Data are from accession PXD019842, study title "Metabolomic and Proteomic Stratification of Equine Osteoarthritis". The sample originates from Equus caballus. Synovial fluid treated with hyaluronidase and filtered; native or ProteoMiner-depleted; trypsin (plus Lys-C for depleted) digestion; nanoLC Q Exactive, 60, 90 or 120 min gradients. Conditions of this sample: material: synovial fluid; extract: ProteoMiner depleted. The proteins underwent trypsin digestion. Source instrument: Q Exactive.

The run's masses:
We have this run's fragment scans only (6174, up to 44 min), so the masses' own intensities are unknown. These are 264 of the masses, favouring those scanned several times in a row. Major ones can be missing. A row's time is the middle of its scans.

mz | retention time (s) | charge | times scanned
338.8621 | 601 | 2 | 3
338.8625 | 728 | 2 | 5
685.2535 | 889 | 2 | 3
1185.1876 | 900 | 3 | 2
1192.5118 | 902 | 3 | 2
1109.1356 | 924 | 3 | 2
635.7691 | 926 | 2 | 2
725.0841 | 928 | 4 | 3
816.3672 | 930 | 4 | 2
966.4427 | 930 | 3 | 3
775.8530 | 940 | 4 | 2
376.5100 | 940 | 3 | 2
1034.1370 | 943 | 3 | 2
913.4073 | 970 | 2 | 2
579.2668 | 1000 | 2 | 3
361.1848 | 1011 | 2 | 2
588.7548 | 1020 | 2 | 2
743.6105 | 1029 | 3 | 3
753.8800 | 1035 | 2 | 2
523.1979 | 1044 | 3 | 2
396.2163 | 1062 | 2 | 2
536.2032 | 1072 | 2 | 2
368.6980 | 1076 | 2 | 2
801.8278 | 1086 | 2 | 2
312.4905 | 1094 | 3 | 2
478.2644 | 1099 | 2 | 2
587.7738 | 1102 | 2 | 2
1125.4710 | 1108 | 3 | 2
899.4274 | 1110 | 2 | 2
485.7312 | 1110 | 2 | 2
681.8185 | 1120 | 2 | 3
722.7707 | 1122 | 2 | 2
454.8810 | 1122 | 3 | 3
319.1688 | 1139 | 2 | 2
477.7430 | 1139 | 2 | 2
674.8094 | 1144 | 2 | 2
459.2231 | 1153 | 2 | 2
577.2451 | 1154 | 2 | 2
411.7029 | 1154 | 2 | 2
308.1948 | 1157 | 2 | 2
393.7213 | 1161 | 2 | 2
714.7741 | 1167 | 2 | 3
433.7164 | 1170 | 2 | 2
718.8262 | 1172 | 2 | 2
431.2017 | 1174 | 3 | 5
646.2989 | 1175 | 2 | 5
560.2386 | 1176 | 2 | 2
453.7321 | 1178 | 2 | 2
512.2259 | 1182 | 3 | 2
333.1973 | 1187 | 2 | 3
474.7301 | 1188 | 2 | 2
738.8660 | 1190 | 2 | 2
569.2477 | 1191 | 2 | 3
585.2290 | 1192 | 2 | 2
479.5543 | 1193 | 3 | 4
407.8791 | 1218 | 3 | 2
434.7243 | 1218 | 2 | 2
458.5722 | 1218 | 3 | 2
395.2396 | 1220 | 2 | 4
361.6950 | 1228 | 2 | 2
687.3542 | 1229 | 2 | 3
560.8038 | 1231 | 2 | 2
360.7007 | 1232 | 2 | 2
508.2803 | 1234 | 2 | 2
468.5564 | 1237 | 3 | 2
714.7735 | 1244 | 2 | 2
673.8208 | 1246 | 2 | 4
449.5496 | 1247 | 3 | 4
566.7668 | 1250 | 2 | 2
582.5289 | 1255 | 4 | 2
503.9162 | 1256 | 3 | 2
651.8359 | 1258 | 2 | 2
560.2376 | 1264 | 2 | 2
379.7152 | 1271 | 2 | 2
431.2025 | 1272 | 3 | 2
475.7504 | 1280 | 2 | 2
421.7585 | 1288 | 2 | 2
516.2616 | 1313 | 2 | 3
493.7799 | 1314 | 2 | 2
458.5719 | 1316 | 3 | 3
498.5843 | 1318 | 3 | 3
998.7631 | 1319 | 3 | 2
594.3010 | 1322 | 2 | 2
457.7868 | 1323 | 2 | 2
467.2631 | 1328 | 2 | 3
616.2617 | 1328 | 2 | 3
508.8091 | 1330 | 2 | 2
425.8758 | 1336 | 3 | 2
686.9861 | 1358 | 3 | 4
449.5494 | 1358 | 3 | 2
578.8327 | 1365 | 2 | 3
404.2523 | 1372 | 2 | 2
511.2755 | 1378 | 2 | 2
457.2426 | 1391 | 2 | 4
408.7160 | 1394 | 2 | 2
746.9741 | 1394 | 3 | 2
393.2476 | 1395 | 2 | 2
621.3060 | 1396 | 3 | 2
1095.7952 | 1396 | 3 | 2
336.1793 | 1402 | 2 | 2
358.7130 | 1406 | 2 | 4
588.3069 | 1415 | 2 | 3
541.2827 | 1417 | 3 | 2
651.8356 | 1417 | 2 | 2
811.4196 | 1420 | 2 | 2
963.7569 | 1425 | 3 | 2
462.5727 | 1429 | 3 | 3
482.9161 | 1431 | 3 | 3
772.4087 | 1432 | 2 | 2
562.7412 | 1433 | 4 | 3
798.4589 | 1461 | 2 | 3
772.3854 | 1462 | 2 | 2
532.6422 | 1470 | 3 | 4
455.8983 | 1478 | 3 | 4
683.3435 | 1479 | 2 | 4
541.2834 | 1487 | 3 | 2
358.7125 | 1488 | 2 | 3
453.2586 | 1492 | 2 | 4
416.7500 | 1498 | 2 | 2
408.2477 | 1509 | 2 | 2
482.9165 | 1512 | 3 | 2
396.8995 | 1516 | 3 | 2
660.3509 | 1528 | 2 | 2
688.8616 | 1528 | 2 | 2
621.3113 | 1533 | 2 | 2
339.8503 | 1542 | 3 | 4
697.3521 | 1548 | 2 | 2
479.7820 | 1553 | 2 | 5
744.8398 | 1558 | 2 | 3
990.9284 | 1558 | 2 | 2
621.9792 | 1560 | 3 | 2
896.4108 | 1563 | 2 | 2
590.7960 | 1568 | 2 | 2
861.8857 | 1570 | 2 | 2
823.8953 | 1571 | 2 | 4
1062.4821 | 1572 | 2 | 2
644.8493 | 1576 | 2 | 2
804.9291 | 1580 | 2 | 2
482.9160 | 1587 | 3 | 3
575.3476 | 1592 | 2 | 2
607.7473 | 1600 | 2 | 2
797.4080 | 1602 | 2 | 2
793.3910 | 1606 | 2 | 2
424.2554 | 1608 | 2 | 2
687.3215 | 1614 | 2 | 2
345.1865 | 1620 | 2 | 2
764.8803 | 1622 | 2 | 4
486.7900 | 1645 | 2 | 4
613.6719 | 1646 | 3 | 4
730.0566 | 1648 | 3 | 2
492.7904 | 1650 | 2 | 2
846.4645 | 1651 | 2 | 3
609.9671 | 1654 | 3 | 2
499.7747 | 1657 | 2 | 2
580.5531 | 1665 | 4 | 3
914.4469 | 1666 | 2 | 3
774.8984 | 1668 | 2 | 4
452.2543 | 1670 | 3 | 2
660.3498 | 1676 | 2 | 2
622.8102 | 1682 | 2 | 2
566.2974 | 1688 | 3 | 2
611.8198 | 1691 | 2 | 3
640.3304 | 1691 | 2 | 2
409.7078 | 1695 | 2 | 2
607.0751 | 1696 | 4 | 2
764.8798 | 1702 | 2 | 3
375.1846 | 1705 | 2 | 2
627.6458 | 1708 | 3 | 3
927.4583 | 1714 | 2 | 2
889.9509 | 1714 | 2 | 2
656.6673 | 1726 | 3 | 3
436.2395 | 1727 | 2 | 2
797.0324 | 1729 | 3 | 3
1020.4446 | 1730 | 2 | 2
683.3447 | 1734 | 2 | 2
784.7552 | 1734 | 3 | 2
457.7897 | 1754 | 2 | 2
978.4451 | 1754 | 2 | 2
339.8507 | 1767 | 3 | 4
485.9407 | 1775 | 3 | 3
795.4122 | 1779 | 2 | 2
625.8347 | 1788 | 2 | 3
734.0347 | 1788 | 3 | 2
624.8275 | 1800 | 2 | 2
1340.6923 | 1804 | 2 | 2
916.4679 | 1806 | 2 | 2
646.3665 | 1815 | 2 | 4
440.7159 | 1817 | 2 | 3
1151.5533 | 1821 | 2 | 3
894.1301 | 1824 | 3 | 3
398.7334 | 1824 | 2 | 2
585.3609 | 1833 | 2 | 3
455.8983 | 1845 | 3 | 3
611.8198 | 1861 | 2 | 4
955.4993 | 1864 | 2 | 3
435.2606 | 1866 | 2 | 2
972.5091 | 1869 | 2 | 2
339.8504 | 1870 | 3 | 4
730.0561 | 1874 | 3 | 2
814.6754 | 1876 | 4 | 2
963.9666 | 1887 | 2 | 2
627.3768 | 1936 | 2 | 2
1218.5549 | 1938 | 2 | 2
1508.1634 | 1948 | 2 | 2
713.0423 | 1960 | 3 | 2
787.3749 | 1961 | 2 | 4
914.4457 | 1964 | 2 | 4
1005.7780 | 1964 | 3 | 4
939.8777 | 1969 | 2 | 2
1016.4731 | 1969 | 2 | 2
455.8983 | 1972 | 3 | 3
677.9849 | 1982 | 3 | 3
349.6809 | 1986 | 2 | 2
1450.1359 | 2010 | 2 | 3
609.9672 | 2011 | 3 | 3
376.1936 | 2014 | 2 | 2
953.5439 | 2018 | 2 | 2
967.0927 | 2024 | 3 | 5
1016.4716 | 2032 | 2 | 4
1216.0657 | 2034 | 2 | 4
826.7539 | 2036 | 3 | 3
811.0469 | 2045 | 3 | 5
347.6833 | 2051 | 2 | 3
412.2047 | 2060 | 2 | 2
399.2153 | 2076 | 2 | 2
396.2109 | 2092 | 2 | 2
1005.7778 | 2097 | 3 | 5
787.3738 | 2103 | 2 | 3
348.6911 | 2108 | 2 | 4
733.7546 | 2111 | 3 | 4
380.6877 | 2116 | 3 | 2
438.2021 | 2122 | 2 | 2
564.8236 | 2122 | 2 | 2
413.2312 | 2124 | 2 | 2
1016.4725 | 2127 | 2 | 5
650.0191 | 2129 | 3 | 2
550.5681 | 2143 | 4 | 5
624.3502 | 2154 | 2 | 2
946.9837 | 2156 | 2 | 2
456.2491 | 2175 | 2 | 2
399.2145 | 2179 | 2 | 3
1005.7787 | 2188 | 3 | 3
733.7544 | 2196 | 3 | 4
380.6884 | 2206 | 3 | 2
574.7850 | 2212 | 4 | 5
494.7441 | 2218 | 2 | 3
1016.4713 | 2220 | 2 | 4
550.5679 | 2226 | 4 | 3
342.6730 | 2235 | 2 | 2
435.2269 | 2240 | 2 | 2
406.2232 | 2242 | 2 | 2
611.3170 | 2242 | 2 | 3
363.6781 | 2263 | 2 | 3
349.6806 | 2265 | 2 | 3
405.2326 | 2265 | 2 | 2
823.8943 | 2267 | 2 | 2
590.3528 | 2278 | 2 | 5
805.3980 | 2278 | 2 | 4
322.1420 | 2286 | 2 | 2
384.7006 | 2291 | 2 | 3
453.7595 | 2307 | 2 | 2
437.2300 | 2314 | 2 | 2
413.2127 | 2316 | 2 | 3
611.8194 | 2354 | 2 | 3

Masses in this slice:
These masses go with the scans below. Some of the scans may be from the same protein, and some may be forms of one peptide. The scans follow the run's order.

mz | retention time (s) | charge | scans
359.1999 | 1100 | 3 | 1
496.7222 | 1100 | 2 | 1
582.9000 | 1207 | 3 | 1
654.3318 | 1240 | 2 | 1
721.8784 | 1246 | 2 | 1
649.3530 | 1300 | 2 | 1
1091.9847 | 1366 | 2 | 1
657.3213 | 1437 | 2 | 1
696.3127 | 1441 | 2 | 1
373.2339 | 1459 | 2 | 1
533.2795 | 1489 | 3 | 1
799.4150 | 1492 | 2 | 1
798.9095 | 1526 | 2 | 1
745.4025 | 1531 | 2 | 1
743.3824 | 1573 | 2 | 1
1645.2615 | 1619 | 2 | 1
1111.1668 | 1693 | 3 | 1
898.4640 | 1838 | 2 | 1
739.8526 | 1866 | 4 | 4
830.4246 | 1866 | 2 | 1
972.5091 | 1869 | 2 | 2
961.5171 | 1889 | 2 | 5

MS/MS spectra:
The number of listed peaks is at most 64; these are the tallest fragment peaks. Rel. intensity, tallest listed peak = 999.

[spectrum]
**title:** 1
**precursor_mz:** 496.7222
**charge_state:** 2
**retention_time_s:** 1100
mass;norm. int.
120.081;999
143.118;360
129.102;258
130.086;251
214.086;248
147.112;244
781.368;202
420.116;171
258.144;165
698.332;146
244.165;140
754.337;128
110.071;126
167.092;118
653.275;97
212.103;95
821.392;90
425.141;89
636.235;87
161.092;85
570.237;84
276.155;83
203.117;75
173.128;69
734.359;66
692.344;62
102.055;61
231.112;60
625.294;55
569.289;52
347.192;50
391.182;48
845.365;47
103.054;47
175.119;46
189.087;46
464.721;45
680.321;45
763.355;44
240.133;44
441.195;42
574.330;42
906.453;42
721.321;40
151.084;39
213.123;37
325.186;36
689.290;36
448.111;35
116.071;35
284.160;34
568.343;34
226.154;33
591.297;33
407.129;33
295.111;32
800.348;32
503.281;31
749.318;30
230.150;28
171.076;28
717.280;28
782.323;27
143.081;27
Suggested sequence: FM[Oxidation]ETVAEK with a sodium ion in place of a proton (+21.982 Da); the site is not settled
How sure: high, 90%
From: Clusterin (CLU, Q29482)
Peak assignments: y_1 at 147.112, y_2 at 276.155, y_3 at 347.192, y_6 at 698.332, y_7 at 845.365, b_2 at 295.111, b_6 at 717.280, y_1-H2O at 129.102, y_1-NH3 at 130.086, y_2-H2O at 258.144, y_6-H2O at 680.321, y_7-CH4SO at 781.368, b_2-CH4SO at 231.112, a_6 at 689.290, p-CH4SO 2+ at 464.721, imm(E) at 102.055, imm(F) at 120.081

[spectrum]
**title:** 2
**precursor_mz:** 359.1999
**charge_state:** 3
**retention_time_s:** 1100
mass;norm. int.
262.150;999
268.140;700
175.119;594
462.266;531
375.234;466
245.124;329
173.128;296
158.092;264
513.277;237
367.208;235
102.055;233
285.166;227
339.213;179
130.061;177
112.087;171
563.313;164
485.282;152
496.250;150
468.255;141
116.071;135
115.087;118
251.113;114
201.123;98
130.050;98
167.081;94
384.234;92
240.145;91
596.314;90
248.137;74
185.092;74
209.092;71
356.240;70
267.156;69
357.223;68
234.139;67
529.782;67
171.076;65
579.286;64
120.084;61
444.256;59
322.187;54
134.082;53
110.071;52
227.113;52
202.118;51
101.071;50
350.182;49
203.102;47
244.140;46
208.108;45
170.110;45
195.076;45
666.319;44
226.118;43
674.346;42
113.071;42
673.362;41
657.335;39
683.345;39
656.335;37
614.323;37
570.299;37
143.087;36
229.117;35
Suggested sequence: QRVETSISR
How sure: very high, 99%
From: C4a anaphylatoxin (LOC100059239, A0A9L0R7H5)
Peak assignments: y_1 at 175.119, y_2 at 262.150, y_3 at 375.234, y_4 at 462.266, y_5 at 563.313, b_2 at 285.166, b_2 2+ at 143.087, b_3 at 384.234, b_4 at 513.277, b_5 at 614.323, y_1-NH3 at 158.092, y_2-H2O at 244.140, y_2-NH3 at 245.124, y_3-H2O at 357.223, y_4-H2O at 444.256, y_6-H2O at 674.346, b_2-H2O at 267.156, b_2-NH3 at 268.140, b_2-H2O 2+ at 134.082, b_3-NH3 at 367.208, b_4-NH3 at 496.250, b_4-H2O 2+ at 248.137, b_5-H2O at 596.314, b_6-H2O at 683.345, a_1 at 101.071, a_3 at 356.240, a_4 at 485.282, int. SI-CO at 173.128, int. SI at 201.123, int. VE at 229.117, imm(E) at 102.055, imm(R-NH3) at 112.087

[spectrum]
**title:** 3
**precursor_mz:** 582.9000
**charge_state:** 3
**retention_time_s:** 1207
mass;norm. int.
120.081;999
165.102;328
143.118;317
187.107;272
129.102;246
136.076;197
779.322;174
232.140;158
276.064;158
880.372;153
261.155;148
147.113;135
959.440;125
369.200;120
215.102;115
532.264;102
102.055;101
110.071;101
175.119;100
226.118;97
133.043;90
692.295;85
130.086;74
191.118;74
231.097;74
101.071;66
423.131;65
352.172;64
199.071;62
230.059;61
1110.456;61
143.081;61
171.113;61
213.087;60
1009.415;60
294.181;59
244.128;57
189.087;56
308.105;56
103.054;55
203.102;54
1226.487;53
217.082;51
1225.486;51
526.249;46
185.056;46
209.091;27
Suggested sequence: FC[Carbamidomethyl]DVDTETSC[Carbamidomethyl]YHGR
How sure: moderate, 75%
Other candidates: none of these - very low, 25%
Peak assignments: y_1 at 175.119, y_2 at 232.140, y_3 at 369.200, y_4 at 532.264, y_5 at 692.295, y_6 at 779.322, y_7 at 880.372, y_8 at 1009.415, y_9 at 1110.456, y_10 at 1225.486, b_2 at 308.105, b_3 at 423.131, y_3-NH3 at 352.172, int. DV-CO at 187.107, int. TS at 189.087, int. DT-H2O at 199.071, int. TE-CO at 203.102, int. TE-H2O at 213.087, int. DV at 215.102, int. DT at 217.082, int. TE at 231.097, int. C[Carbamidomethyl]D at 276.064, imm(E) at 102.055, imm(H) at 110.071, imm(F) at 120.081, imm(C(cam)) at 133.043, imm(Y) at 136.076, y_10 M+1 at 1226.487

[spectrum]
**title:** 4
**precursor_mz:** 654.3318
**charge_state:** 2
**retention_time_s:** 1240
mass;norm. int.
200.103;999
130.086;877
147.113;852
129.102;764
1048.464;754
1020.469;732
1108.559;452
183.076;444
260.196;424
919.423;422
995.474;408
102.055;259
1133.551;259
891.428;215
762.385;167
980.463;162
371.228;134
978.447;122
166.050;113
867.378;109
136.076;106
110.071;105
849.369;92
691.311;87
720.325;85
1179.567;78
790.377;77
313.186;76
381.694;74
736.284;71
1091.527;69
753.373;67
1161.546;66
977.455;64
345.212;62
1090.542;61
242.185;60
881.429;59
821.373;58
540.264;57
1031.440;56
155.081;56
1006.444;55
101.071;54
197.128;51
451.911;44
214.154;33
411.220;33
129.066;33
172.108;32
Suggested sequence: AQINQNVEELK, carrying a sodium ion in place of a proton (+21.982 Da) at an undetermined site
How sure: high, 90%
From: Apolipoprotein A-IV (APOA4, A0A5F5PEE6)
Peak assignments: y_1 at 147.113, y_2 at 260.196, y_3 at 411.220, y_4 at 540.264, y_6 at 753.373, y_7 at 881.429, y_8 at 995.474, y_9 at 1108.559, b_2 at 200.103, b_3 at 313.186, b_9 at 1048.464, b_10 at 1161.546, y_1-H2O at 129.102, y_1-NH3 at 130.086, y_2-H2O at 242.185, y_8-H2O at 977.455, y_8-NH3 at 978.447, y_9-H2O at 1090.542, y_9-NH3 at 1091.527, b_2-NH3 at 183.076, b_9-NH3 at 1031.440, a_2 at 172.108, a_9 at 1020.469, a_10 at 1133.551, imm(Q) at 101.071, imm(E) at 102.055

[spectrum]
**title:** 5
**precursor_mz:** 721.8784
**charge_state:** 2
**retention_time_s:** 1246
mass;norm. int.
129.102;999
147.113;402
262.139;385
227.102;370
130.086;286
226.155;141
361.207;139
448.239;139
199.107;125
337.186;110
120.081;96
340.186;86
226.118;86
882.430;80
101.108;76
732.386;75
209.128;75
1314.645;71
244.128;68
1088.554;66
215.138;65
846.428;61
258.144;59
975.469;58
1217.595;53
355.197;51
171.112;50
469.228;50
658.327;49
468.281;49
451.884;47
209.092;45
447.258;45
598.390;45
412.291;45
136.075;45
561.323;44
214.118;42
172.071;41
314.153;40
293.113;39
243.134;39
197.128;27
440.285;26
Suggested sequence: KPEIENGNLSVDK
How sure: very high, 99%
From: Sushi domain-containing protein (LOC106783161, F6YWC0)
Peak assignments: y_1 at 147.113, y_2 at 262.139, y_3 at 361.207, y_4 at 448.239, y_5 at 561.323, y_7 at 732.386, y_8 at 846.428, y_9 at 975.469, y_10 at 1088.554, y_11 at 1217.595, y_12 at 1314.645, b_2 at 226.155, b_3 at 355.197, b_4 at 468.281, b_8 at 882.430, y_1-H2O at 129.102, y_1-NH3 at 130.086, y_2-H2O at 244.128, b_2-NH3 at 209.128, b_3-H2O at 337.186, a_1 at 101.108, a_4 at 440.285, int. NG at 172.071, int. PE-CO at 199.107, int. PE-H2O at 209.092, int. EI-CO at 215.138, int. PE at 227.102, int. EI at 243.134, int. PEI at 340.186, int. PEIE at 469.228

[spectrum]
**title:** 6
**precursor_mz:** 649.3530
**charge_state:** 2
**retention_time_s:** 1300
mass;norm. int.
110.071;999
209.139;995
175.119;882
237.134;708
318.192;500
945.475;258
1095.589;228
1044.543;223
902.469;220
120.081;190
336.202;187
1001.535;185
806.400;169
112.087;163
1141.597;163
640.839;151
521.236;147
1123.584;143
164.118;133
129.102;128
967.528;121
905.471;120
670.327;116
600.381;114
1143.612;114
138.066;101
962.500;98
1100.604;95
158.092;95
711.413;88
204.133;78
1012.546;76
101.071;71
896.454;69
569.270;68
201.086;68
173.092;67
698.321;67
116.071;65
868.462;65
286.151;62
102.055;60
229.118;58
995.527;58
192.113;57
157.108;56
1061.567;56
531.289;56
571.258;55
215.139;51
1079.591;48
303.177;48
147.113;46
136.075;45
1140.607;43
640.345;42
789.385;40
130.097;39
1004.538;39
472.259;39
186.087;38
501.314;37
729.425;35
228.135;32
Suggested sequence: none found

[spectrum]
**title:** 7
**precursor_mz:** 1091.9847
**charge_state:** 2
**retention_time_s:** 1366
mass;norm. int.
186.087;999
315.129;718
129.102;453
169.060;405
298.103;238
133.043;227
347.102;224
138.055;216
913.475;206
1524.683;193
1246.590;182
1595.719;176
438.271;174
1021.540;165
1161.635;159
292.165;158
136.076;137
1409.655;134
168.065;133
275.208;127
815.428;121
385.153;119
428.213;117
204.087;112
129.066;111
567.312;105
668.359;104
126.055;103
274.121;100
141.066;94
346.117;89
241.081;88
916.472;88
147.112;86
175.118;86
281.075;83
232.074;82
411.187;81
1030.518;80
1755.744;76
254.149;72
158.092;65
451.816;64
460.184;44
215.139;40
Suggested sequence: GQELC[Carbamidomethyl]ADYSENTFTEYKK
How sure: very high, 99%
From: Vitamin D-binding protein (GC, F6T0P6)
Peak assignments: y_1 at 147.112, y_2 at 275.208, y_3 at 438.271, y_4 at 567.312, y_5 at 668.359, y_6 at 815.428, y_7 at 916.472, y_8 at 1030.518, y_10 at 1246.590, y_11 at 1409.655, y_12 at 1524.683, y_13 at 1595.719, y_14 at 1755.744, b_2 at 186.087, b_3 at 315.129, b_4 at 428.213, y_1-H2O at 129.102, b_2-NH3 at 169.060, b_3-NH3 at 298.103, b_4-NH3 at 411.187, a_2 at 158.092, int. C[Carbamidomethyl]A at 232.074, int. LC[Carbamidomethyl] at 274.121, int. YK at 292.165, int. C[Carbamidomethyl]AD at 347.102, int. LC[Carbamidomethyl]AD at 460.184, imm(C(cam)) at 133.043, imm(Y) at 136.076

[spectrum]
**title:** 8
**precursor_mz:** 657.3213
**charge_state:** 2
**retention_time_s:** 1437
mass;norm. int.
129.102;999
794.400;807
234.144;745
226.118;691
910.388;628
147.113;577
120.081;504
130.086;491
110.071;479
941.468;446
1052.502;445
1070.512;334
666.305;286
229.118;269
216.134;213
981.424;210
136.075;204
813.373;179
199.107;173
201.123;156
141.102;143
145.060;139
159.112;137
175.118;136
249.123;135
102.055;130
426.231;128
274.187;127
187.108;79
Suggested sequence: GSVEFPVGDAVSK with a sodium ion in place of a proton (+21.982 Da); the site is not settled
How sure: high, 90%
From: C4a anaphylatoxin (LOC100059239, A0A9L0R7H5)
Peak assignments: y_1 at 147.113, y_2 at 234.144, y_8 at 794.400, y_9 at 941.468, y_10 at 1070.512, b_2 at 145.060, b_9 at 910.388, b_10 at 981.424, y_1-H2O at 129.102, y_1-NH3 at 130.086, y_10-H2O at 1052.502, b_3-H2O at 226.118, a_3 at 216.134, int. SV-CO at 159.112, int. SV at 187.108, int. VE-CO at 201.123, int. VE at 229.118, imm(E) at 102.055, imm(F) at 120.081

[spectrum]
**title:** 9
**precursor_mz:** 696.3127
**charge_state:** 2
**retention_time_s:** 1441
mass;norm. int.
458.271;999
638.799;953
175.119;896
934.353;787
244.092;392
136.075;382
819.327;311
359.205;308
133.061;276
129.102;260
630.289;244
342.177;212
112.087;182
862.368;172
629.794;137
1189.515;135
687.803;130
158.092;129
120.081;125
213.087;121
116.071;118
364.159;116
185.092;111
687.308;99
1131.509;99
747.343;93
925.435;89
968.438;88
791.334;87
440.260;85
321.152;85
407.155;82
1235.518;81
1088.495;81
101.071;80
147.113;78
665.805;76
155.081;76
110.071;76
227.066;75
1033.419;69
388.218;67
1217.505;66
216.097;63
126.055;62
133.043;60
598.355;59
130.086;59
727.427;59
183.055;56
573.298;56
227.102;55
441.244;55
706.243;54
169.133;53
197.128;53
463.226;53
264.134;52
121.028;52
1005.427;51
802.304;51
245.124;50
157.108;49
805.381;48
Suggested sequence: none found

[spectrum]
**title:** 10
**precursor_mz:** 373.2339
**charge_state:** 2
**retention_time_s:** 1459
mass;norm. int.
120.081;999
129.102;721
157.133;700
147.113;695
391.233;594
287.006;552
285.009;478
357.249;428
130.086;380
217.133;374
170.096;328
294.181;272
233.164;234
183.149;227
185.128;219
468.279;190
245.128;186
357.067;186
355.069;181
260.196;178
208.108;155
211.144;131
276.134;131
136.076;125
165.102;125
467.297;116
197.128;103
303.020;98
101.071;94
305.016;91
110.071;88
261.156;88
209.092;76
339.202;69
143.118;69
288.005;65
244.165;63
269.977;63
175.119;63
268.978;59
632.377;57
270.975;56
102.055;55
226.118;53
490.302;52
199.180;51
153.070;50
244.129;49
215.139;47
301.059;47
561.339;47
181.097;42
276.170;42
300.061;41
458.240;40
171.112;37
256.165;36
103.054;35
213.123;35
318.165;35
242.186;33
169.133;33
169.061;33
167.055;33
Suggested sequence: ALAVPFK
How sure: high, 95%
From: Myocilin (MYOC, F6QKR7)
Peak assignments: y_1 at 147.113, y_2 at 294.181, y_3 at 391.233, y_4 at 490.302, y_5 at 561.339, b_2 at 185.128, b_3 at 256.165, y_1-H2O at 129.102, y_1-NH3 at 130.086, y_2-H2O at 276.170, a_2 at 157.133, imm(F) at 120.081

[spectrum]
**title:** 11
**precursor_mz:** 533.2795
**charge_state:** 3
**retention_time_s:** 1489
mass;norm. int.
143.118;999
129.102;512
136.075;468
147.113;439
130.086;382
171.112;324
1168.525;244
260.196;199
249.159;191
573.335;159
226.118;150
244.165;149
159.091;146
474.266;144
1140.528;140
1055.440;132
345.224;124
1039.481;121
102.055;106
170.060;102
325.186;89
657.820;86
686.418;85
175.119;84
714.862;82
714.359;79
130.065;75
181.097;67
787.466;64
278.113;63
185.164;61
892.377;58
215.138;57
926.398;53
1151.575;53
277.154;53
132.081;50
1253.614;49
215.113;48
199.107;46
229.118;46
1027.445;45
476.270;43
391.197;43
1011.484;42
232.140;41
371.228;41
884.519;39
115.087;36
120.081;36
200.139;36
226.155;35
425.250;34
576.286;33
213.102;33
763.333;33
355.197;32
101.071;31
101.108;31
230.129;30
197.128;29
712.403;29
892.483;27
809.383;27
Suggested sequence: AVLYNYREAEELK
How sure: high, 90%
From: Complement C3 (C3, A0A9L0RG95)
Peak assignments: y_1 at 147.113, y_2 at 260.196, y_9 at 1151.575, y_9 2+ at 576.286, y_10 2+ at 657.820, y_11 2+ at 714.359, b_2 at 171.112, y_1-H2O at 129.102, y_1-NH3 at 130.086, y_3-H2O at 371.228, a_2 at 143.118, int. LY-CO at 249.159, int. LY at 277.154, int. YN at 278.113, int. LYN at 391.197, imm(K) at 101.108, imm(E) at 102.055, imm(Y) at 136.075, y_11 2+ M+1 at 714.862
Looks chimeric with: KAPQVSTPTLVEIGR, 3+, precursor 532.64. Ions: y_1 at 175.119, b_2 at 200.139, y_2 at 232.140, y_3 at 345.224, b_4 at 425.250, y_4 at 474.266, y_5 at 573.335, y_6 at 686.418, y_7 at 787.466, y_8 at 884.519

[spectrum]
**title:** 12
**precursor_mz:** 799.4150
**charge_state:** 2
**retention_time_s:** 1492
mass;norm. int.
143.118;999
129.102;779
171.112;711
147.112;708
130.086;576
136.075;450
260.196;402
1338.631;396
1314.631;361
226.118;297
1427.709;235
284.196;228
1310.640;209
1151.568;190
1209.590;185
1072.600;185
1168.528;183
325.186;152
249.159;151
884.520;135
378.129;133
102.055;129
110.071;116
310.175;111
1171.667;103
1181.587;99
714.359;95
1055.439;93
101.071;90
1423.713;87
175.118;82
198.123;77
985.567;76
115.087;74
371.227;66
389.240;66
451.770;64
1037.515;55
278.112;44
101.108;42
Same neutral mass as scan 11, at another charge and at about the same time. Shared peaks include scan 11's b_2, y_1, y_2, y_9 and y_11 2+.
Suggested sequence: AVLYNYREAEELK
How sure: very high, 99%
From: Complement C3 (C3, A0A9L0RG95)
Peak assignments: y_1 at 147.112, y_2 at 260.196, y_3 at 389.240, y_8 at 1037.515, y_9 at 1151.568, y_10 at 1314.631, y_11 at 1427.709, y_11 2+ at 714.359, b_2 at 171.112, b_3 at 284.196, b_10 at 1209.590, b_11 at 1338.631, y_1-H2O at 129.102, y_1-NH3 at 130.086, y_3-H2O at 371.227, a_2 at 143.118, a_10 at 1181.587, a_11 at 1310.640, int. YN at 278.112, imm(K) at 101.108, imm(E) at 102.055, imm(Y) at 136.075
Looks chimeric with: KAPQVSTPTLVEIGR, 2+, precursor 798.46. Ions: y_1 at 175.118, y_8 at 884.520, y_9 at 985.567, y_10 at 1072.600, y_11 at 1171.667

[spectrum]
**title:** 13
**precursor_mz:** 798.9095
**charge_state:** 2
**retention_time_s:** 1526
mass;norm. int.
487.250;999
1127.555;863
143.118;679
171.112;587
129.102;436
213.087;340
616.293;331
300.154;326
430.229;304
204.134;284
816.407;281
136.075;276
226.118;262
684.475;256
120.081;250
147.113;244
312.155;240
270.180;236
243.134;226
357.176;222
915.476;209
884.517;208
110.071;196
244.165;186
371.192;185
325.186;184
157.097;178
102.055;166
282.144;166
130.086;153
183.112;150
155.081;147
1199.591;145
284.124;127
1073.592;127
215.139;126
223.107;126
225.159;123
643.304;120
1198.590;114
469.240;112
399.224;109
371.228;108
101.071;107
Suggested sequence: VGIEAPDVSLEGPEGK
How sure: very high, 99%
From: AHNAK nucleoprotein (AHNAK, A0A3Q2HJF2)
Peak assignments: y_1 at 147.113, y_2 at 204.134, y_4 at 430.229, y_5 at 487.250, y_6 at 616.293, y_8 at 816.407, y_9 at 915.476, y_11 at 1127.555, y_12 at 1198.590, b_2 at 157.097, b_3 at 270.180, b_4 at 399.224, y_1-NH3 at 130.086, y_5-H2O at 469.240, a_2 at 129.102, a_4 at 371.228, int. GI-CO at 143.118, int. GP at 155.081, int. GI at 171.112, int. PD at 213.087, int. IE-CO at 215.139, int. IE at 243.134, int. GIE-H2O at 282.144, int. APD at 284.124, int. GIE at 300.154, int. PDV at 312.155, int. GIEA at 371.192, imm(E) at 102.055, y_12 M+1 at 1199.591

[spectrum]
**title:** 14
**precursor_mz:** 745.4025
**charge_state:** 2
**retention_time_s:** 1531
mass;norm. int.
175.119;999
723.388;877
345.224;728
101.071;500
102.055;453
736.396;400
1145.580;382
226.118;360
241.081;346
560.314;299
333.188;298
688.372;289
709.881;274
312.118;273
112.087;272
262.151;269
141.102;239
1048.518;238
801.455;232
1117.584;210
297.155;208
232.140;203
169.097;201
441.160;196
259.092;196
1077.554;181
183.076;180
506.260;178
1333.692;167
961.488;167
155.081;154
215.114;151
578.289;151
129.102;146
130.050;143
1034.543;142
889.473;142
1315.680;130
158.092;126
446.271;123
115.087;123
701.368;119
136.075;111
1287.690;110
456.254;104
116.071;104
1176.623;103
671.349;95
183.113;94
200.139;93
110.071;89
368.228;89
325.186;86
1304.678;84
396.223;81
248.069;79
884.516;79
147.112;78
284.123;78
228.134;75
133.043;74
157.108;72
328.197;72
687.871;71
Suggested sequence: APQVSTPTLVEIGR with a sodium ion in place of a proton (+21.982 Da); the site is not settled
How sure: high, 90%
From: Albumin (ALB, P35747)
Peak assignments: y_1 at 175.119, y_2 at 232.140, y_3 at 345.224, y_13 2+ at 709.881, b_2 at 169.097, b_3 at 297.155, b_4 at 396.223, b_11 at 1145.580, b_13 at 1315.680, y_1-H2O at 157.108, y_1-NH3 at 158.092, y_2-NH3 at 215.114, y_3-NH3 at 328.197, y_5-NH3 at 578.289, y_8-NH3 at 889.473, y_10-NH3 at 1077.554, y_11-NH3 at 1176.623, y_12-NH3 at 1304.678, y_13-NH3 2+ at 701.368, a_2 at 141.102, a_4 at 368.228, a_11 at 1117.584, a_13 at 1287.690, p-H2O 2+ at 736.396, int. PQV at 325.186, imm(Q) at 101.071, imm(R-NH3) at 112.087

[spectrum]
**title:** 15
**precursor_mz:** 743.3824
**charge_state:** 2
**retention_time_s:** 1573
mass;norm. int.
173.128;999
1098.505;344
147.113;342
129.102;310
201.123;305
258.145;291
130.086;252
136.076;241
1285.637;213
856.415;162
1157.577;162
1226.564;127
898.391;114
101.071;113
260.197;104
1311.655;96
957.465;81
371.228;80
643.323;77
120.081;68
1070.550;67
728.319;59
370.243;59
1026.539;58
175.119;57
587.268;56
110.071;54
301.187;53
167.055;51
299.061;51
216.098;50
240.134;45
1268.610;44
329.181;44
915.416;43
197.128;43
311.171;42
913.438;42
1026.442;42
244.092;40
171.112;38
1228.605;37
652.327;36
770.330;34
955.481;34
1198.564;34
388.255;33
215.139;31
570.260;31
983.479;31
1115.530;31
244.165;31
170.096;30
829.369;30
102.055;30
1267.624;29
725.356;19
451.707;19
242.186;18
Suggested sequence: SLGASLTPYADQLK plus a sodium ion in place of a proton (+21.982 Da), site not determined
How sure: high, 90%
From: Apolipoprotein A-IV (APOA4, A0A5F5PEE6)
Peak assignments: y_1 at 147.113, y_2 at 260.197, y_3 at 388.255, y_7 at 856.415, y_8 at 957.465, y_9 at 1070.550, y_10 at 1157.577, y_11 at 1228.605, y_12 at 1285.637, y_12 2+ at 643.323, b_2 at 201.123, b_3 at 258.145, b_4 at 329.181, b_11 at 1098.505, b_12 at 1226.564, y_1-H2O at 129.102, y_1-NH3 at 130.086, y_2-H2O at 242.186, y_3-H2O at 370.243, y_3-NH3 at 371.228, y_12-H2O at 1267.624, y_12-NH3 at 1268.610, b_3-H2O at 240.134, b_4-H2O at 311.171, a_2 at 173.128, a_4 at 301.187, a_12 at 1198.564, int. LG at 171.112, int. LT-H2O at 197.128, int. LT at 215.139, int. GAS at 216.098, imm(Q) at 101.071, imm(Y) at 136.076

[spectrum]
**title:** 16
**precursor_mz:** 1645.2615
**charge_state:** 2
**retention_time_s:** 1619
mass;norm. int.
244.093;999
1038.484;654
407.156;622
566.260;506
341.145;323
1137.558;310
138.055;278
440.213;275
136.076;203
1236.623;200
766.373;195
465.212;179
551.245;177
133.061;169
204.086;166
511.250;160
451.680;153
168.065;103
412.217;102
Suggested sequence: DQYVEPENVAVQC[Carbamidomethyl]DSGYVVVGSQSITC[Carbamidomethyl]SAK
How sure: high, 90%
From: Sushi domain-containing protein (LOC106783161, F6YWC0)
Peak assignments: y_4 at 465.212, y_5 at 566.260, y_7 at 766.373, y_10 at 1038.484, y_11 at 1137.558, y_12 at 1236.623, b_2 at 244.093, b_3 at 407.156, int. PEN at 341.145, int. PENV at 440.213, int. PENVA at 511.250, imm(Y) at 136.076

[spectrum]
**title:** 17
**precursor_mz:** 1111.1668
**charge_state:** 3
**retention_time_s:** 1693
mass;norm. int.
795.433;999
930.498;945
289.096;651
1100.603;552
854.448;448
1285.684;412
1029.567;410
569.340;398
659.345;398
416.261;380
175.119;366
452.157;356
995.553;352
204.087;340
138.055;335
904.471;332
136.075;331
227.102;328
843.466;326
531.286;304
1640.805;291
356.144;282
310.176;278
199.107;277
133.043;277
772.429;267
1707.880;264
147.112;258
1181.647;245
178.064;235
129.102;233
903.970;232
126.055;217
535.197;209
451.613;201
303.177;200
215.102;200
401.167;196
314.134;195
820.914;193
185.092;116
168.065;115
Suggested sequence: C[Carbamidomethyl]QYTFSVASPSESSC[Carbamidomethyl]PEEGQAVSAIQDLQR
How sure: high, 90%
From: Myocilin (MYOC, F6QKR7)
Peak assignments: y_1 at 175.119, y_2 at 303.177, y_3 at 416.261, y_4 at 531.286, y_5 at 659.345, y_6 at 772.429, y_7 at 843.466, y_8 at 930.498, y_9 at 1029.567, y_10 at 1100.603, y_12 at 1285.684, y_15 2+ at 820.914, b_2 at 289.096, b_3 at 452.157, b_4-H2O at 535.197, a_1 at 133.043, int. SP at 185.092, int. PE-CO at 199.107, int. PE at 227.102, int. PSE at 314.134, int. PEE at 356.144, int. SPSE at 401.167, imm(Y) at 136.075

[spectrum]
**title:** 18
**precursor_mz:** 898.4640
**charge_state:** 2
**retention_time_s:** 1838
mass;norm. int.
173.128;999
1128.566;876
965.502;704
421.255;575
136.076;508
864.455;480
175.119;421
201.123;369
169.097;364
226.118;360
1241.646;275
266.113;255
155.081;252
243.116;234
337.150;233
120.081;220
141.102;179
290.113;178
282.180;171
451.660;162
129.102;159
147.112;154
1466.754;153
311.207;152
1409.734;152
Suggested sequence: SLEGPALYTGSALDFVR
How sure: very high, 99%
From: Collagen alpha-3(VI) chain (COL6A3, A0A5F5PTP6)
Peak assignments: y_1 at 175.119, y_3 at 421.255, y_8 at 864.455, y_9 at 965.502, y_10 at 1128.566, y_11 at 1241.646, y_13 at 1409.734, y_14 at 1466.754, b_2 at 201.123, a_2 at 173.128, int. PA-CO at 141.102, int. GP at 155.081, int. PA at 169.097, int. GPA at 226.118, int. PAL at 282.180, imm(F) at 120.081, imm(Y) at 136.076

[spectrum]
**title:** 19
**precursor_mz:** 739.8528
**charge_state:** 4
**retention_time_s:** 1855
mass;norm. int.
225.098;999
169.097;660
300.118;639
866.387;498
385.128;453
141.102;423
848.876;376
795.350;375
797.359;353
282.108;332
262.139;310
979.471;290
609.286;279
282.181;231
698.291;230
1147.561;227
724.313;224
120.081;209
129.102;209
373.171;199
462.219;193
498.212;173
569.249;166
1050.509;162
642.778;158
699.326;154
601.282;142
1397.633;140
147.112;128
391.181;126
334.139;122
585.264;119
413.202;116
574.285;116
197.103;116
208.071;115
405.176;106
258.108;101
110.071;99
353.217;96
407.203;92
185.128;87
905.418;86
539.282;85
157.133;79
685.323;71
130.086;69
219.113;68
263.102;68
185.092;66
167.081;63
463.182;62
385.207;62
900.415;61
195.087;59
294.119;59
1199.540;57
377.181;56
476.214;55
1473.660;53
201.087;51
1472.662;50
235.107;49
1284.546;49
Suggested sequence: SHC[Carbamidomethyl]IAEVKEDDLPSDLPALAADFAEDK
How sure: very high, 99%
From: Albumin (ALB, P35747)
Peak assignments: y_1 at 147.112, y_2 at 262.139, y_3 at 391.181, y_4 at 462.219, y_5 at 609.286, y_6 at 724.313, y_7 at 795.350, y_8 at 866.387, y_9 at 979.471, y_10 at 1050.509, y_11 at 1147.561, y_11 2+ at 574.285, b_2 at 225.098, b_3 at 385.128, b_4 at 498.212, b_5 at 569.249, b_6 at 698.291, b_7 at 797.359, b_10 2+ at 585.264, b_11 at 1284.546, b_11 2+ at 642.778, b_12 at 1397.633, b_12 2+ at 699.326, b_15 2+ at 848.876, b_16 2+ at 905.418, y_1-H2O at 129.102, y_1-NH3 at 130.086, y_3-H2O at 373.171, a_2 at 197.103, int. PA-CO at 141.102, int. IA-CO at 157.133, int. PS-H2O at 167.081, int. PA at 169.097, int. PS at 185.092, int. IA at 185.128, int. AE at 201.087, int. FA at 219.113, int. DF-CO at 235.107, int. AAD at 258.108, int. DF at 263.102, int. PSD-H2O at 282.108, int. LPA at 282.181, int. PSD at 300.118, int. ADF at 334.139, int. PALA at 353.217, int. AADF at 405.176, int. DLPS at 413.202, int. DFAE at 463.182, int. PALAAD at 539.282, imm(H) at 110.071, imm(F) at 120.081

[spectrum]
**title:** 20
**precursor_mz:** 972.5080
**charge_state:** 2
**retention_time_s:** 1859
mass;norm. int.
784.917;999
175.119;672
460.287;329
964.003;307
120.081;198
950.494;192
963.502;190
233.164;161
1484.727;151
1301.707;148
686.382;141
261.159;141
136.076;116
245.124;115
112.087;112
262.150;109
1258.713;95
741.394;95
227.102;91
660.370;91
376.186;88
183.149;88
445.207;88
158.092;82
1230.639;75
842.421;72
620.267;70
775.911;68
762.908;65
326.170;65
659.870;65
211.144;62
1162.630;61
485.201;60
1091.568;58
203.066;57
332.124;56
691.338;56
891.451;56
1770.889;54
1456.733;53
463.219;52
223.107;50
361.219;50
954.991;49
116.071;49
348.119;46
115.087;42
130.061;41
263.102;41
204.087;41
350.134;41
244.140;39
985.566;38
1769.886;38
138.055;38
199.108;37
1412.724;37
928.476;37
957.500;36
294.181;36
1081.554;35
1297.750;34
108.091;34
Suggested sequence: no confident match

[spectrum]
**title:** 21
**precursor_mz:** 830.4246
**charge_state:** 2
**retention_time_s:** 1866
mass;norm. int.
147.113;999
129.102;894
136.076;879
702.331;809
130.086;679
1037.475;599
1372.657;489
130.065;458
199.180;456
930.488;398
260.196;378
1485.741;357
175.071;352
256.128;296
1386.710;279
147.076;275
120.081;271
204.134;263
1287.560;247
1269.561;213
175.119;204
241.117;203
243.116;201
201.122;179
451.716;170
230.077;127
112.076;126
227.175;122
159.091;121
Suggested sequence: SSVDELVGIDYSLLK and a sodium ion in place of a proton (+21.982 Da), position not fixed by the fragments
How sure: high, 90%
From: Phospholipid transfer protein (PLTP, F7CR03)
Peak assignments: y_1 at 147.113, y_2 at 260.196, y_8 at 930.488, y_12 at 1386.710, b_2 at 175.071, b_10 at 1037.475, b_12 at 1287.560, y_1-H2O at 129.102, y_1-NH3 at 130.086, b_3-H2O at 256.128, b_12-H2O at 1269.561, a_2 at 147.076, int. LL-CO at 199.180, int. SL at 201.122, int. LL at 227.175, imm(Y) at 136.076

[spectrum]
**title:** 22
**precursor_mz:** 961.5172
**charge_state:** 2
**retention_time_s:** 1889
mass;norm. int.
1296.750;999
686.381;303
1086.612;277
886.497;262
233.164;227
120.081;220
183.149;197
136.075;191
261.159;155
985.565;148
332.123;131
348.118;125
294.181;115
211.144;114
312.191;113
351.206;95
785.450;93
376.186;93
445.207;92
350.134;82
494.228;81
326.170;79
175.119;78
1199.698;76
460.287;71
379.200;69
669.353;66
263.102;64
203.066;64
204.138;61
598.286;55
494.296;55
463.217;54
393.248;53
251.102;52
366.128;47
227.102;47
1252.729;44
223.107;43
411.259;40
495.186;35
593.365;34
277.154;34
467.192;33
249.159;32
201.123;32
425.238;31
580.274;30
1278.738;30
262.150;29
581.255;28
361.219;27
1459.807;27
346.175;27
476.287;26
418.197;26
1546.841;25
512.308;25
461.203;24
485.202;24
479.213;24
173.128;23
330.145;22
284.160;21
Suggested sequence: LFDSYPITVTVPEVVSR
How sure: very high, 99%
From: Clusterin (CLU, Q29482)
Peak assignments: y_1 at 175.119, y_2 at 262.150, y_3 at 361.219, y_4 at 460.287, y_6 at 686.381, y_7 at 785.450, y_8 at 886.497, y_9 at 985.565, y_10 at 1086.612, y_11 at 1199.698, y_12 at 1296.750, y_13 at 1459.807, y_14 at 1546.841, b_2 at 261.159, b_3 at 376.186, b_4 at 463.217, y_6-NH3 at 669.353, y_12-H2O at 1278.738, b_4-H2O at 445.207, a_2 at 233.164, int. TV-CO at 173.128, int. PI-CO at 183.149, int. TV at 201.123, int. DS at 203.066, int. PI at 211.144, int. SY-CO at 223.107, int. PE at 227.102, int. SY at 251.102, int. FD at 263.102, int. PIT-H2O at 294.181, int. PIT at 312.191, int. VPE at 326.170, int. FDS-H2O at 332.123, int. DSY-H2O at 348.118, int. FDS at 350.134, int. DSY at 366.128, int. PITV at 411.259, int. VPEV at 425.238, int. PITVT at 512.308, imm(F) at 120.081, imm(Y) at 136.075

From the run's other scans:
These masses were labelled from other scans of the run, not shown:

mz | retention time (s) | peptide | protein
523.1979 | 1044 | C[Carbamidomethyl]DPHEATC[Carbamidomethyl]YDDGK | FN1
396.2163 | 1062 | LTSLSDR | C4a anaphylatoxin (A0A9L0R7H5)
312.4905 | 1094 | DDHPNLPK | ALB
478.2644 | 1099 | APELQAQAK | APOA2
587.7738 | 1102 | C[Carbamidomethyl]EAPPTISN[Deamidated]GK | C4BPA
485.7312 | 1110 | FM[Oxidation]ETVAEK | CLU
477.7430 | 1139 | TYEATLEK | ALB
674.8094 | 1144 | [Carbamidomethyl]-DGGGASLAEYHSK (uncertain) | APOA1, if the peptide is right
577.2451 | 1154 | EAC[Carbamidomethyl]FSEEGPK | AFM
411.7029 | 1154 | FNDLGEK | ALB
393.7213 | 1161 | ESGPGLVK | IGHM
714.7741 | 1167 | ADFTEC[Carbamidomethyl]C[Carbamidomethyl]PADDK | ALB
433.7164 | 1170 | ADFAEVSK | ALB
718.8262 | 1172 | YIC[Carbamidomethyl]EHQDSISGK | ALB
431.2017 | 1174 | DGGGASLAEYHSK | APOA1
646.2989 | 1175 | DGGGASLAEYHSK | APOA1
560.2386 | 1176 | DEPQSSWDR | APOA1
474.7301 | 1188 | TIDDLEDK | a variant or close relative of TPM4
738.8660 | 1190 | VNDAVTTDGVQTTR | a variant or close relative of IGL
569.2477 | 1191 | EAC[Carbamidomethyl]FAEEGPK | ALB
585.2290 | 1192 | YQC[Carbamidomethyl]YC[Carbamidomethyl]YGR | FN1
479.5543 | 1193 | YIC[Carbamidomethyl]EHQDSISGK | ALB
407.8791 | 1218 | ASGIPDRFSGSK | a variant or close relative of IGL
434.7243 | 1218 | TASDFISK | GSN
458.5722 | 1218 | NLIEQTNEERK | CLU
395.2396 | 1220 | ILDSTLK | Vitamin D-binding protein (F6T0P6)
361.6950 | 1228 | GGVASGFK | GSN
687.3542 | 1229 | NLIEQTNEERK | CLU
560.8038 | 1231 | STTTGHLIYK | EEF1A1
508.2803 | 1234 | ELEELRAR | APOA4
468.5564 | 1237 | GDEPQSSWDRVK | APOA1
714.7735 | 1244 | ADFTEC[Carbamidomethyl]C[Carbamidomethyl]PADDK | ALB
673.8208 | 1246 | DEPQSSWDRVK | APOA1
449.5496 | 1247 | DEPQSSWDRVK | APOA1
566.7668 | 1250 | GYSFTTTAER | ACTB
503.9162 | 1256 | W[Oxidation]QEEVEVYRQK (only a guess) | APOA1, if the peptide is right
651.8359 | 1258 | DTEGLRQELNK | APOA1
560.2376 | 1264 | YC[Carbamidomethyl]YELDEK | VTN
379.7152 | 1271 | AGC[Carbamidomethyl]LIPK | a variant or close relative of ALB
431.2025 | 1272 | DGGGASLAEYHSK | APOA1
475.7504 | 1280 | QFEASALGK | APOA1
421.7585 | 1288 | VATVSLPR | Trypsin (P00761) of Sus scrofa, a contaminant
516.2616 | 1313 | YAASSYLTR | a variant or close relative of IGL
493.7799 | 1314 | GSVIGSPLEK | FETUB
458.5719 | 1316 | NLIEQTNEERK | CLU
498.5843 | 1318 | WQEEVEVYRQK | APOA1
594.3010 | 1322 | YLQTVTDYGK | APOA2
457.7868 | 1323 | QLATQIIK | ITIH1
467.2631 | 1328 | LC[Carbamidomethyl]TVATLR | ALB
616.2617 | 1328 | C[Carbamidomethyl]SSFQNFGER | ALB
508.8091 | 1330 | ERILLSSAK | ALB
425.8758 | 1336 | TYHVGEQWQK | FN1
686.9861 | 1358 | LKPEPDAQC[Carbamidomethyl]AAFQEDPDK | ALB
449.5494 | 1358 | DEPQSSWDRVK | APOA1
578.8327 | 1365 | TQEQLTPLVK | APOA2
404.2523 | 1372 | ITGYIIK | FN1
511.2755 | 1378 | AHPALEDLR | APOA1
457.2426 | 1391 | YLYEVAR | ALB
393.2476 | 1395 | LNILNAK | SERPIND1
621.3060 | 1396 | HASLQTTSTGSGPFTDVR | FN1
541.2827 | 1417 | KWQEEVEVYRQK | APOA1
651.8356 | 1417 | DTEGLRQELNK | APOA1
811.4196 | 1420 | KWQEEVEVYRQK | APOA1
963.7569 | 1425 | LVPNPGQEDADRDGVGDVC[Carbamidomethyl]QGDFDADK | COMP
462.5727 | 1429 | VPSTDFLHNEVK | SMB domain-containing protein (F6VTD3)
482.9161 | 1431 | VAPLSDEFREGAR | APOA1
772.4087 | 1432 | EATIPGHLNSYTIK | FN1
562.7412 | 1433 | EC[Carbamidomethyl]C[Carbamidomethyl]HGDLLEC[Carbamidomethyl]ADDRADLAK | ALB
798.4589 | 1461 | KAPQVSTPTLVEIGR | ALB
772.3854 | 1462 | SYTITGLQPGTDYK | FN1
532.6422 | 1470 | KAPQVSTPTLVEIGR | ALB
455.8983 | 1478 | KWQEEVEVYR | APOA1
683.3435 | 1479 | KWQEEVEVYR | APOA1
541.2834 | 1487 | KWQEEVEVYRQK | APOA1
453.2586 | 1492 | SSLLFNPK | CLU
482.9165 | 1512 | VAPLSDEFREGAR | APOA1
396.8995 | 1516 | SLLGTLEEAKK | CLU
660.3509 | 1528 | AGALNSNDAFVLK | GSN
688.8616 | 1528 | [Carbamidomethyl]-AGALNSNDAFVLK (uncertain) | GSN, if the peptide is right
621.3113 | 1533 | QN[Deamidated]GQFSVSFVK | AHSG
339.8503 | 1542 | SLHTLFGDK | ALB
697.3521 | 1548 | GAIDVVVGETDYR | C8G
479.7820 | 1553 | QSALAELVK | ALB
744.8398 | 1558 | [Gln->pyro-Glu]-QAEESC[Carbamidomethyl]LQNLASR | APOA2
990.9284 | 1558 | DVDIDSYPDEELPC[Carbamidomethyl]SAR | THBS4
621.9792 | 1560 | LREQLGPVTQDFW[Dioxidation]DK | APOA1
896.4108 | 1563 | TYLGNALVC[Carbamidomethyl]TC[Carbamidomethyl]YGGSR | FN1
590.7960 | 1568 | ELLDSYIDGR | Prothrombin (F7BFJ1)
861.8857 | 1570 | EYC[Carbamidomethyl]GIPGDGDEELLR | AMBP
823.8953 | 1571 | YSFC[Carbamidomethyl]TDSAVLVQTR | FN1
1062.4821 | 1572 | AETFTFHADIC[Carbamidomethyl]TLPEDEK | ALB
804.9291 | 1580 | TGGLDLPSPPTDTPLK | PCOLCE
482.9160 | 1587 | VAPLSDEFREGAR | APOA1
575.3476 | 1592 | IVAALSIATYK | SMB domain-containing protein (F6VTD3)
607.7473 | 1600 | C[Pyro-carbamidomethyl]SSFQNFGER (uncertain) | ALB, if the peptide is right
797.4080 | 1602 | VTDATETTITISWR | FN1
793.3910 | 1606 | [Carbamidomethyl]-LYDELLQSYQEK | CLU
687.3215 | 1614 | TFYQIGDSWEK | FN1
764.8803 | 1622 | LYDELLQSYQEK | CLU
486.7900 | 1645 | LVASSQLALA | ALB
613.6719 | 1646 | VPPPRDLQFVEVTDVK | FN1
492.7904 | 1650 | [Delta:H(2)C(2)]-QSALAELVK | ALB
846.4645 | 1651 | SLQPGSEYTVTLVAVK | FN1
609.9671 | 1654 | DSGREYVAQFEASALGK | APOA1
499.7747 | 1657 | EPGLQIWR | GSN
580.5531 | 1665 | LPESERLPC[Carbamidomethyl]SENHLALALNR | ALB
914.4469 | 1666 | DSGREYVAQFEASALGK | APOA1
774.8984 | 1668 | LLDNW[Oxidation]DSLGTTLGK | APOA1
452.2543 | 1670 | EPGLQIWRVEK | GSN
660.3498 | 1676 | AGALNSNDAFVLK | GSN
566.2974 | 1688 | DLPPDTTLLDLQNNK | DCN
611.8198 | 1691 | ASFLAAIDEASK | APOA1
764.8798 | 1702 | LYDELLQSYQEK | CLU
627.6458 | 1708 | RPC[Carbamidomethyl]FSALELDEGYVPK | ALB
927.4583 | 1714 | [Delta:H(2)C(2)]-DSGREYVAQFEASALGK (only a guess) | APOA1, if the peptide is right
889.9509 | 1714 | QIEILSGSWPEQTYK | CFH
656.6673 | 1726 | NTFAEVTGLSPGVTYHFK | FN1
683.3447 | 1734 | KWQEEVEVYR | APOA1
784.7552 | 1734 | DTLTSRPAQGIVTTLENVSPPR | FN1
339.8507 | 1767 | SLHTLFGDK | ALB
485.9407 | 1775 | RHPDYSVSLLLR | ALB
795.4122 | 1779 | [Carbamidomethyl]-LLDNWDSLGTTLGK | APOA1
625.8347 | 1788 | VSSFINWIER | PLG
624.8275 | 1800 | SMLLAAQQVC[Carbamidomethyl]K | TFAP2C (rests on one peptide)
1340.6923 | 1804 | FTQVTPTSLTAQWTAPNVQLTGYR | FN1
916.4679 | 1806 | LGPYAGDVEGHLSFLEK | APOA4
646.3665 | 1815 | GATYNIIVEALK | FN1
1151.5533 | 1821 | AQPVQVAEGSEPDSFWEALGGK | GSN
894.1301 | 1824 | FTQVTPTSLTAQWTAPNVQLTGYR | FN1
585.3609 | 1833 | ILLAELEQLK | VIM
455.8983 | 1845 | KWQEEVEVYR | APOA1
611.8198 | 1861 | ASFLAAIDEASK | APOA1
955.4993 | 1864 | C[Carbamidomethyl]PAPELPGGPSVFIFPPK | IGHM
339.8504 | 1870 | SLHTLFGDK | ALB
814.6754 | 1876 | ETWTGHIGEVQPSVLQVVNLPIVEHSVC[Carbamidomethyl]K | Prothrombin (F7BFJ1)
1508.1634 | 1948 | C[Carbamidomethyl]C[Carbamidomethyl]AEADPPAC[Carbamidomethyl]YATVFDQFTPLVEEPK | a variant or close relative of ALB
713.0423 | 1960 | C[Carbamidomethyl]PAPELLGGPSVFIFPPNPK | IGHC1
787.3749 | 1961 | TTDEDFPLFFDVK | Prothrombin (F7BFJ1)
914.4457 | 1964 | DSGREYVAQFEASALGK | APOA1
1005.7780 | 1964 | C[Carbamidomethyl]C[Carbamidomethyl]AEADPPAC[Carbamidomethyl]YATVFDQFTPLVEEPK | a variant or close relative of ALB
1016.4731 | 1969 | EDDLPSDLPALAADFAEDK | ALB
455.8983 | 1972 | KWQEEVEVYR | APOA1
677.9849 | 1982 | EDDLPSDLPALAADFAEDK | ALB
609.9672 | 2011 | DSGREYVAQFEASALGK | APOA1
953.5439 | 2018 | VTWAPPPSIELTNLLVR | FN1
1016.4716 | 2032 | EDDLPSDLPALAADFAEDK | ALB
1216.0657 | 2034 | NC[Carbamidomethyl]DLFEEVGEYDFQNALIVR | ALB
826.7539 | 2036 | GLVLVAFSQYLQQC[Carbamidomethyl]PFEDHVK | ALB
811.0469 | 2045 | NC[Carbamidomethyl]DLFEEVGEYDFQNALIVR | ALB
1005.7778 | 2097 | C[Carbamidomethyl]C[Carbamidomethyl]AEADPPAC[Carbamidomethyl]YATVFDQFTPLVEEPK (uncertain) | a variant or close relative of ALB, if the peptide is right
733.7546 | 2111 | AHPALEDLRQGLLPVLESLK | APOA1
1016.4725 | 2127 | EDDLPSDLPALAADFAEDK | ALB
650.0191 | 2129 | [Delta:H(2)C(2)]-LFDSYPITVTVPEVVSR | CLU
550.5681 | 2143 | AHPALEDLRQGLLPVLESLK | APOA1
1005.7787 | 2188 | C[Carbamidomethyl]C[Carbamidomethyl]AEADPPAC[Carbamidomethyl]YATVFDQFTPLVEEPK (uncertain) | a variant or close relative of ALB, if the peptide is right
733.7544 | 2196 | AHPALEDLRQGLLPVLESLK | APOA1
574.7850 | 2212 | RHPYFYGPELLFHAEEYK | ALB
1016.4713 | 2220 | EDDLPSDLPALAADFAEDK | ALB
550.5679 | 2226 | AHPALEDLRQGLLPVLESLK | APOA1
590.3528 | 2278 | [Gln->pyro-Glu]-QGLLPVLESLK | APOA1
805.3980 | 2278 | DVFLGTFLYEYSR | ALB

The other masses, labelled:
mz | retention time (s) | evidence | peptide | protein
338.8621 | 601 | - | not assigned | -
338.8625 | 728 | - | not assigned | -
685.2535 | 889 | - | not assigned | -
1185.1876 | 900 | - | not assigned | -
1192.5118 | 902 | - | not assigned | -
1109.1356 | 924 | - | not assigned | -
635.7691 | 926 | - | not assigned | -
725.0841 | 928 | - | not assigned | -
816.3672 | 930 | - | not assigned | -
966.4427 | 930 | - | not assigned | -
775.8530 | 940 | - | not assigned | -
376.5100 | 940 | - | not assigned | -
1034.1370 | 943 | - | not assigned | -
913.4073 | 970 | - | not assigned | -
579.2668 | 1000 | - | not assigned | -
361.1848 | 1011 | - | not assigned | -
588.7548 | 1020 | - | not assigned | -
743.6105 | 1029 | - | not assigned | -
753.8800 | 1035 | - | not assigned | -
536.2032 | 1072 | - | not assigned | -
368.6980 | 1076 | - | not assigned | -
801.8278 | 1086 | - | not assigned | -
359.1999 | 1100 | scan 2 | QRVETSISR | C4a anaphylatoxin (A0A9L0R7H5)
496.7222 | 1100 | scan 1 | FM[Oxidation]ETVAEK with a sodium ion in place of a proton (+21.982 Da); the site is not settled | CLU
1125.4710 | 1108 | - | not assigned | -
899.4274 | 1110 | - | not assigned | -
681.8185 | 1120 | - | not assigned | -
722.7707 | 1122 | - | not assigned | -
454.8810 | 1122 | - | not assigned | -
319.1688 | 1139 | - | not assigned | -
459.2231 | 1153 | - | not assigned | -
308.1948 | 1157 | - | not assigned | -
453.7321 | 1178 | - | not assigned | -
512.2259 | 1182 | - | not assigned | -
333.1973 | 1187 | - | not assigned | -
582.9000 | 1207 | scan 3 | FC[Carbamidomethyl]DVDTETSC[Carbamidomethyl]YHGR (uncertain) | -
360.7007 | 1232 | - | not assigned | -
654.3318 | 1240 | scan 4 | AQINQNVEELK, carrying a sodium ion in place of a proton (+21.982 Da) at an undetermined site | APOA4
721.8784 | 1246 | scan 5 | KPEIENGNLSVDK | Sushi domain-containing protein (F6YWC0)
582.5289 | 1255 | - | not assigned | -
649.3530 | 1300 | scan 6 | not assigned | -
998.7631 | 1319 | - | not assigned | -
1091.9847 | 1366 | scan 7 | GQELC[Carbamidomethyl]ADYSENTFTEYKK | Vitamin D-binding protein (F6T0P6)
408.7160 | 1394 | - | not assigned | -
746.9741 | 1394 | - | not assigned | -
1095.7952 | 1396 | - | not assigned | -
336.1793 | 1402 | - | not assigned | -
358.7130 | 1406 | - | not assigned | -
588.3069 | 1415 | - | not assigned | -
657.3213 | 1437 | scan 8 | GSVEFPVGDAVSK with a sodium ion in place of a proton (+21.982 Da) (unlocalised) | C4a anaphylatoxin (A0A9L0R7H5)
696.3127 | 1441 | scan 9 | not assigned | -
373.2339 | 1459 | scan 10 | ALAVPFK | MYOC
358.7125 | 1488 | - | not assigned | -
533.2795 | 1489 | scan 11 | AVLYNYREAEELK | Complement C3 (A0A9L0RG95)
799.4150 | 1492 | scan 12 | AVLYNYREAEELK | Complement C3 (A0A9L0RG95)
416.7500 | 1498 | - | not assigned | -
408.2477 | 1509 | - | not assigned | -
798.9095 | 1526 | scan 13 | VGIEAPDVSLEGPEGK | AHNAK
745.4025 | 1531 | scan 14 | APQVSTPTLVEIGR, carrying a sodium ion in place of a proton (+21.982 Da) at an undetermined site | ALB
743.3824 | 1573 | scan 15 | SLGASLTPYADQLK with a sodium ion in place of a proton (+21.982 Da); the site is not settled | APOA4
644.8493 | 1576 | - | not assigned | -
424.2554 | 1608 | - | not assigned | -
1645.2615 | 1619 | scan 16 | DQYVEPENVAVQC[Carbamidomethyl]DSGYVVVGSQSITC[Carbamidomethyl]SAK | Sushi domain-containing protein (F6YWC0)
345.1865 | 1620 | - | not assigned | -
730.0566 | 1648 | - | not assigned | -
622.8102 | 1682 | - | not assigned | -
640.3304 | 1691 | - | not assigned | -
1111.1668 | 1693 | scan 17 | C[Carbamidomethyl]QYTFSVASPSESSC[Carbamidomethyl]PEEGQAVSAIQDLQR | MYOC
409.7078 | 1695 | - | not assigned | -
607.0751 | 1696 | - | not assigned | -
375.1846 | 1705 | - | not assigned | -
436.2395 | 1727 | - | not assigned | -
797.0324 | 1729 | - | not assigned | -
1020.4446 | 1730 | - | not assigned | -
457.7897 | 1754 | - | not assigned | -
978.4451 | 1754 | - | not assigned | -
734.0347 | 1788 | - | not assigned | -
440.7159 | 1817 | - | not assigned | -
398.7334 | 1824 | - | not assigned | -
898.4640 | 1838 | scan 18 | SLEGPALYTGSALDFVR | COL6A3
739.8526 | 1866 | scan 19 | SHC[Carbamidomethyl]IAEVKEDDLPSDLPALAADFAEDK | ALB
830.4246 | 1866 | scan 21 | SSVDELVGIDYSLLK with a sodium ion in place of a proton (+21.982 Da) (unlocalised) | PLTP
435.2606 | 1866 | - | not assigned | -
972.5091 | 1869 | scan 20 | not assigned | -
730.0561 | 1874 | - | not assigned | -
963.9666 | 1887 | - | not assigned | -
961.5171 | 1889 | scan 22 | LFDSYPITVTVPEVVSR | CLU
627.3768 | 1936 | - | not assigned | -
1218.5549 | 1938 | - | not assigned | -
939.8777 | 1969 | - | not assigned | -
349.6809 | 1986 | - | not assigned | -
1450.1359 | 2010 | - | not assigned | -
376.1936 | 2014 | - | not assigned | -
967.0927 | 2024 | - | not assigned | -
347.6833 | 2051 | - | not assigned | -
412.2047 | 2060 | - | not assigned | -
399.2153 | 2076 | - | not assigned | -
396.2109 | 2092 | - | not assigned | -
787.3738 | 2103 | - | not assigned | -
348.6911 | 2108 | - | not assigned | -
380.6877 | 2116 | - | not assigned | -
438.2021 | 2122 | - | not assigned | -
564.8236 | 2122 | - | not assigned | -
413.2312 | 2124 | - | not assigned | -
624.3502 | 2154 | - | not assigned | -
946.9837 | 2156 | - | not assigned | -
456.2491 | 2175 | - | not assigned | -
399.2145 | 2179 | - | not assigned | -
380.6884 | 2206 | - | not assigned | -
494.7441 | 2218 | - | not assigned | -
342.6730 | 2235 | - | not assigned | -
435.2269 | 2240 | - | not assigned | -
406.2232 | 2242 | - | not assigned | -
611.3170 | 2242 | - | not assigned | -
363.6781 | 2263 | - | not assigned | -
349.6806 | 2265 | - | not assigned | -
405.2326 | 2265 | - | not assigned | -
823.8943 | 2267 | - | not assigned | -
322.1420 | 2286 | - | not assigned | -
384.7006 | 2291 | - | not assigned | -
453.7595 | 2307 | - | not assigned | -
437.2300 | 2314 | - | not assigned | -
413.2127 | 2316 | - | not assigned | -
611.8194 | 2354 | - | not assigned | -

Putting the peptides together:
- Scans 1 and 22: 2 peptides of Clusterin (CLU, Q29482). These scans cover residues 409-425 and 430-437 of its 449 residues.
- Scans 2 and 8: 2 peptides of C4a anaphylatoxin (LOC100059239, A0A9L0R7H5). These scans cover residues 917-929 and 1166-1174 of its 1744 residues.
- Scans 4 and 15: 2 peptides of Apolipoprotein A-IV (APOA4, A0A5F5PEE6). These scans cover residues 174-198 of its 381 residues.
- Scans 5 and 16: 2 peptides of Sushi domain-containing protein (LOC106783161, F6YWC0). These scans cover residues 94-136 of its 193 residues.
- Scans 10 and 17: 2 peptides of Myocilin (MYOC, F6QKR7). These scans cover residues 33-62 and 448-454 of its 490 residues.
- Scans 14 and 19: 2 peptides of Albumin (ALB, P35747). These scans cover residues 310-336 and 438-451 of its 607 residues.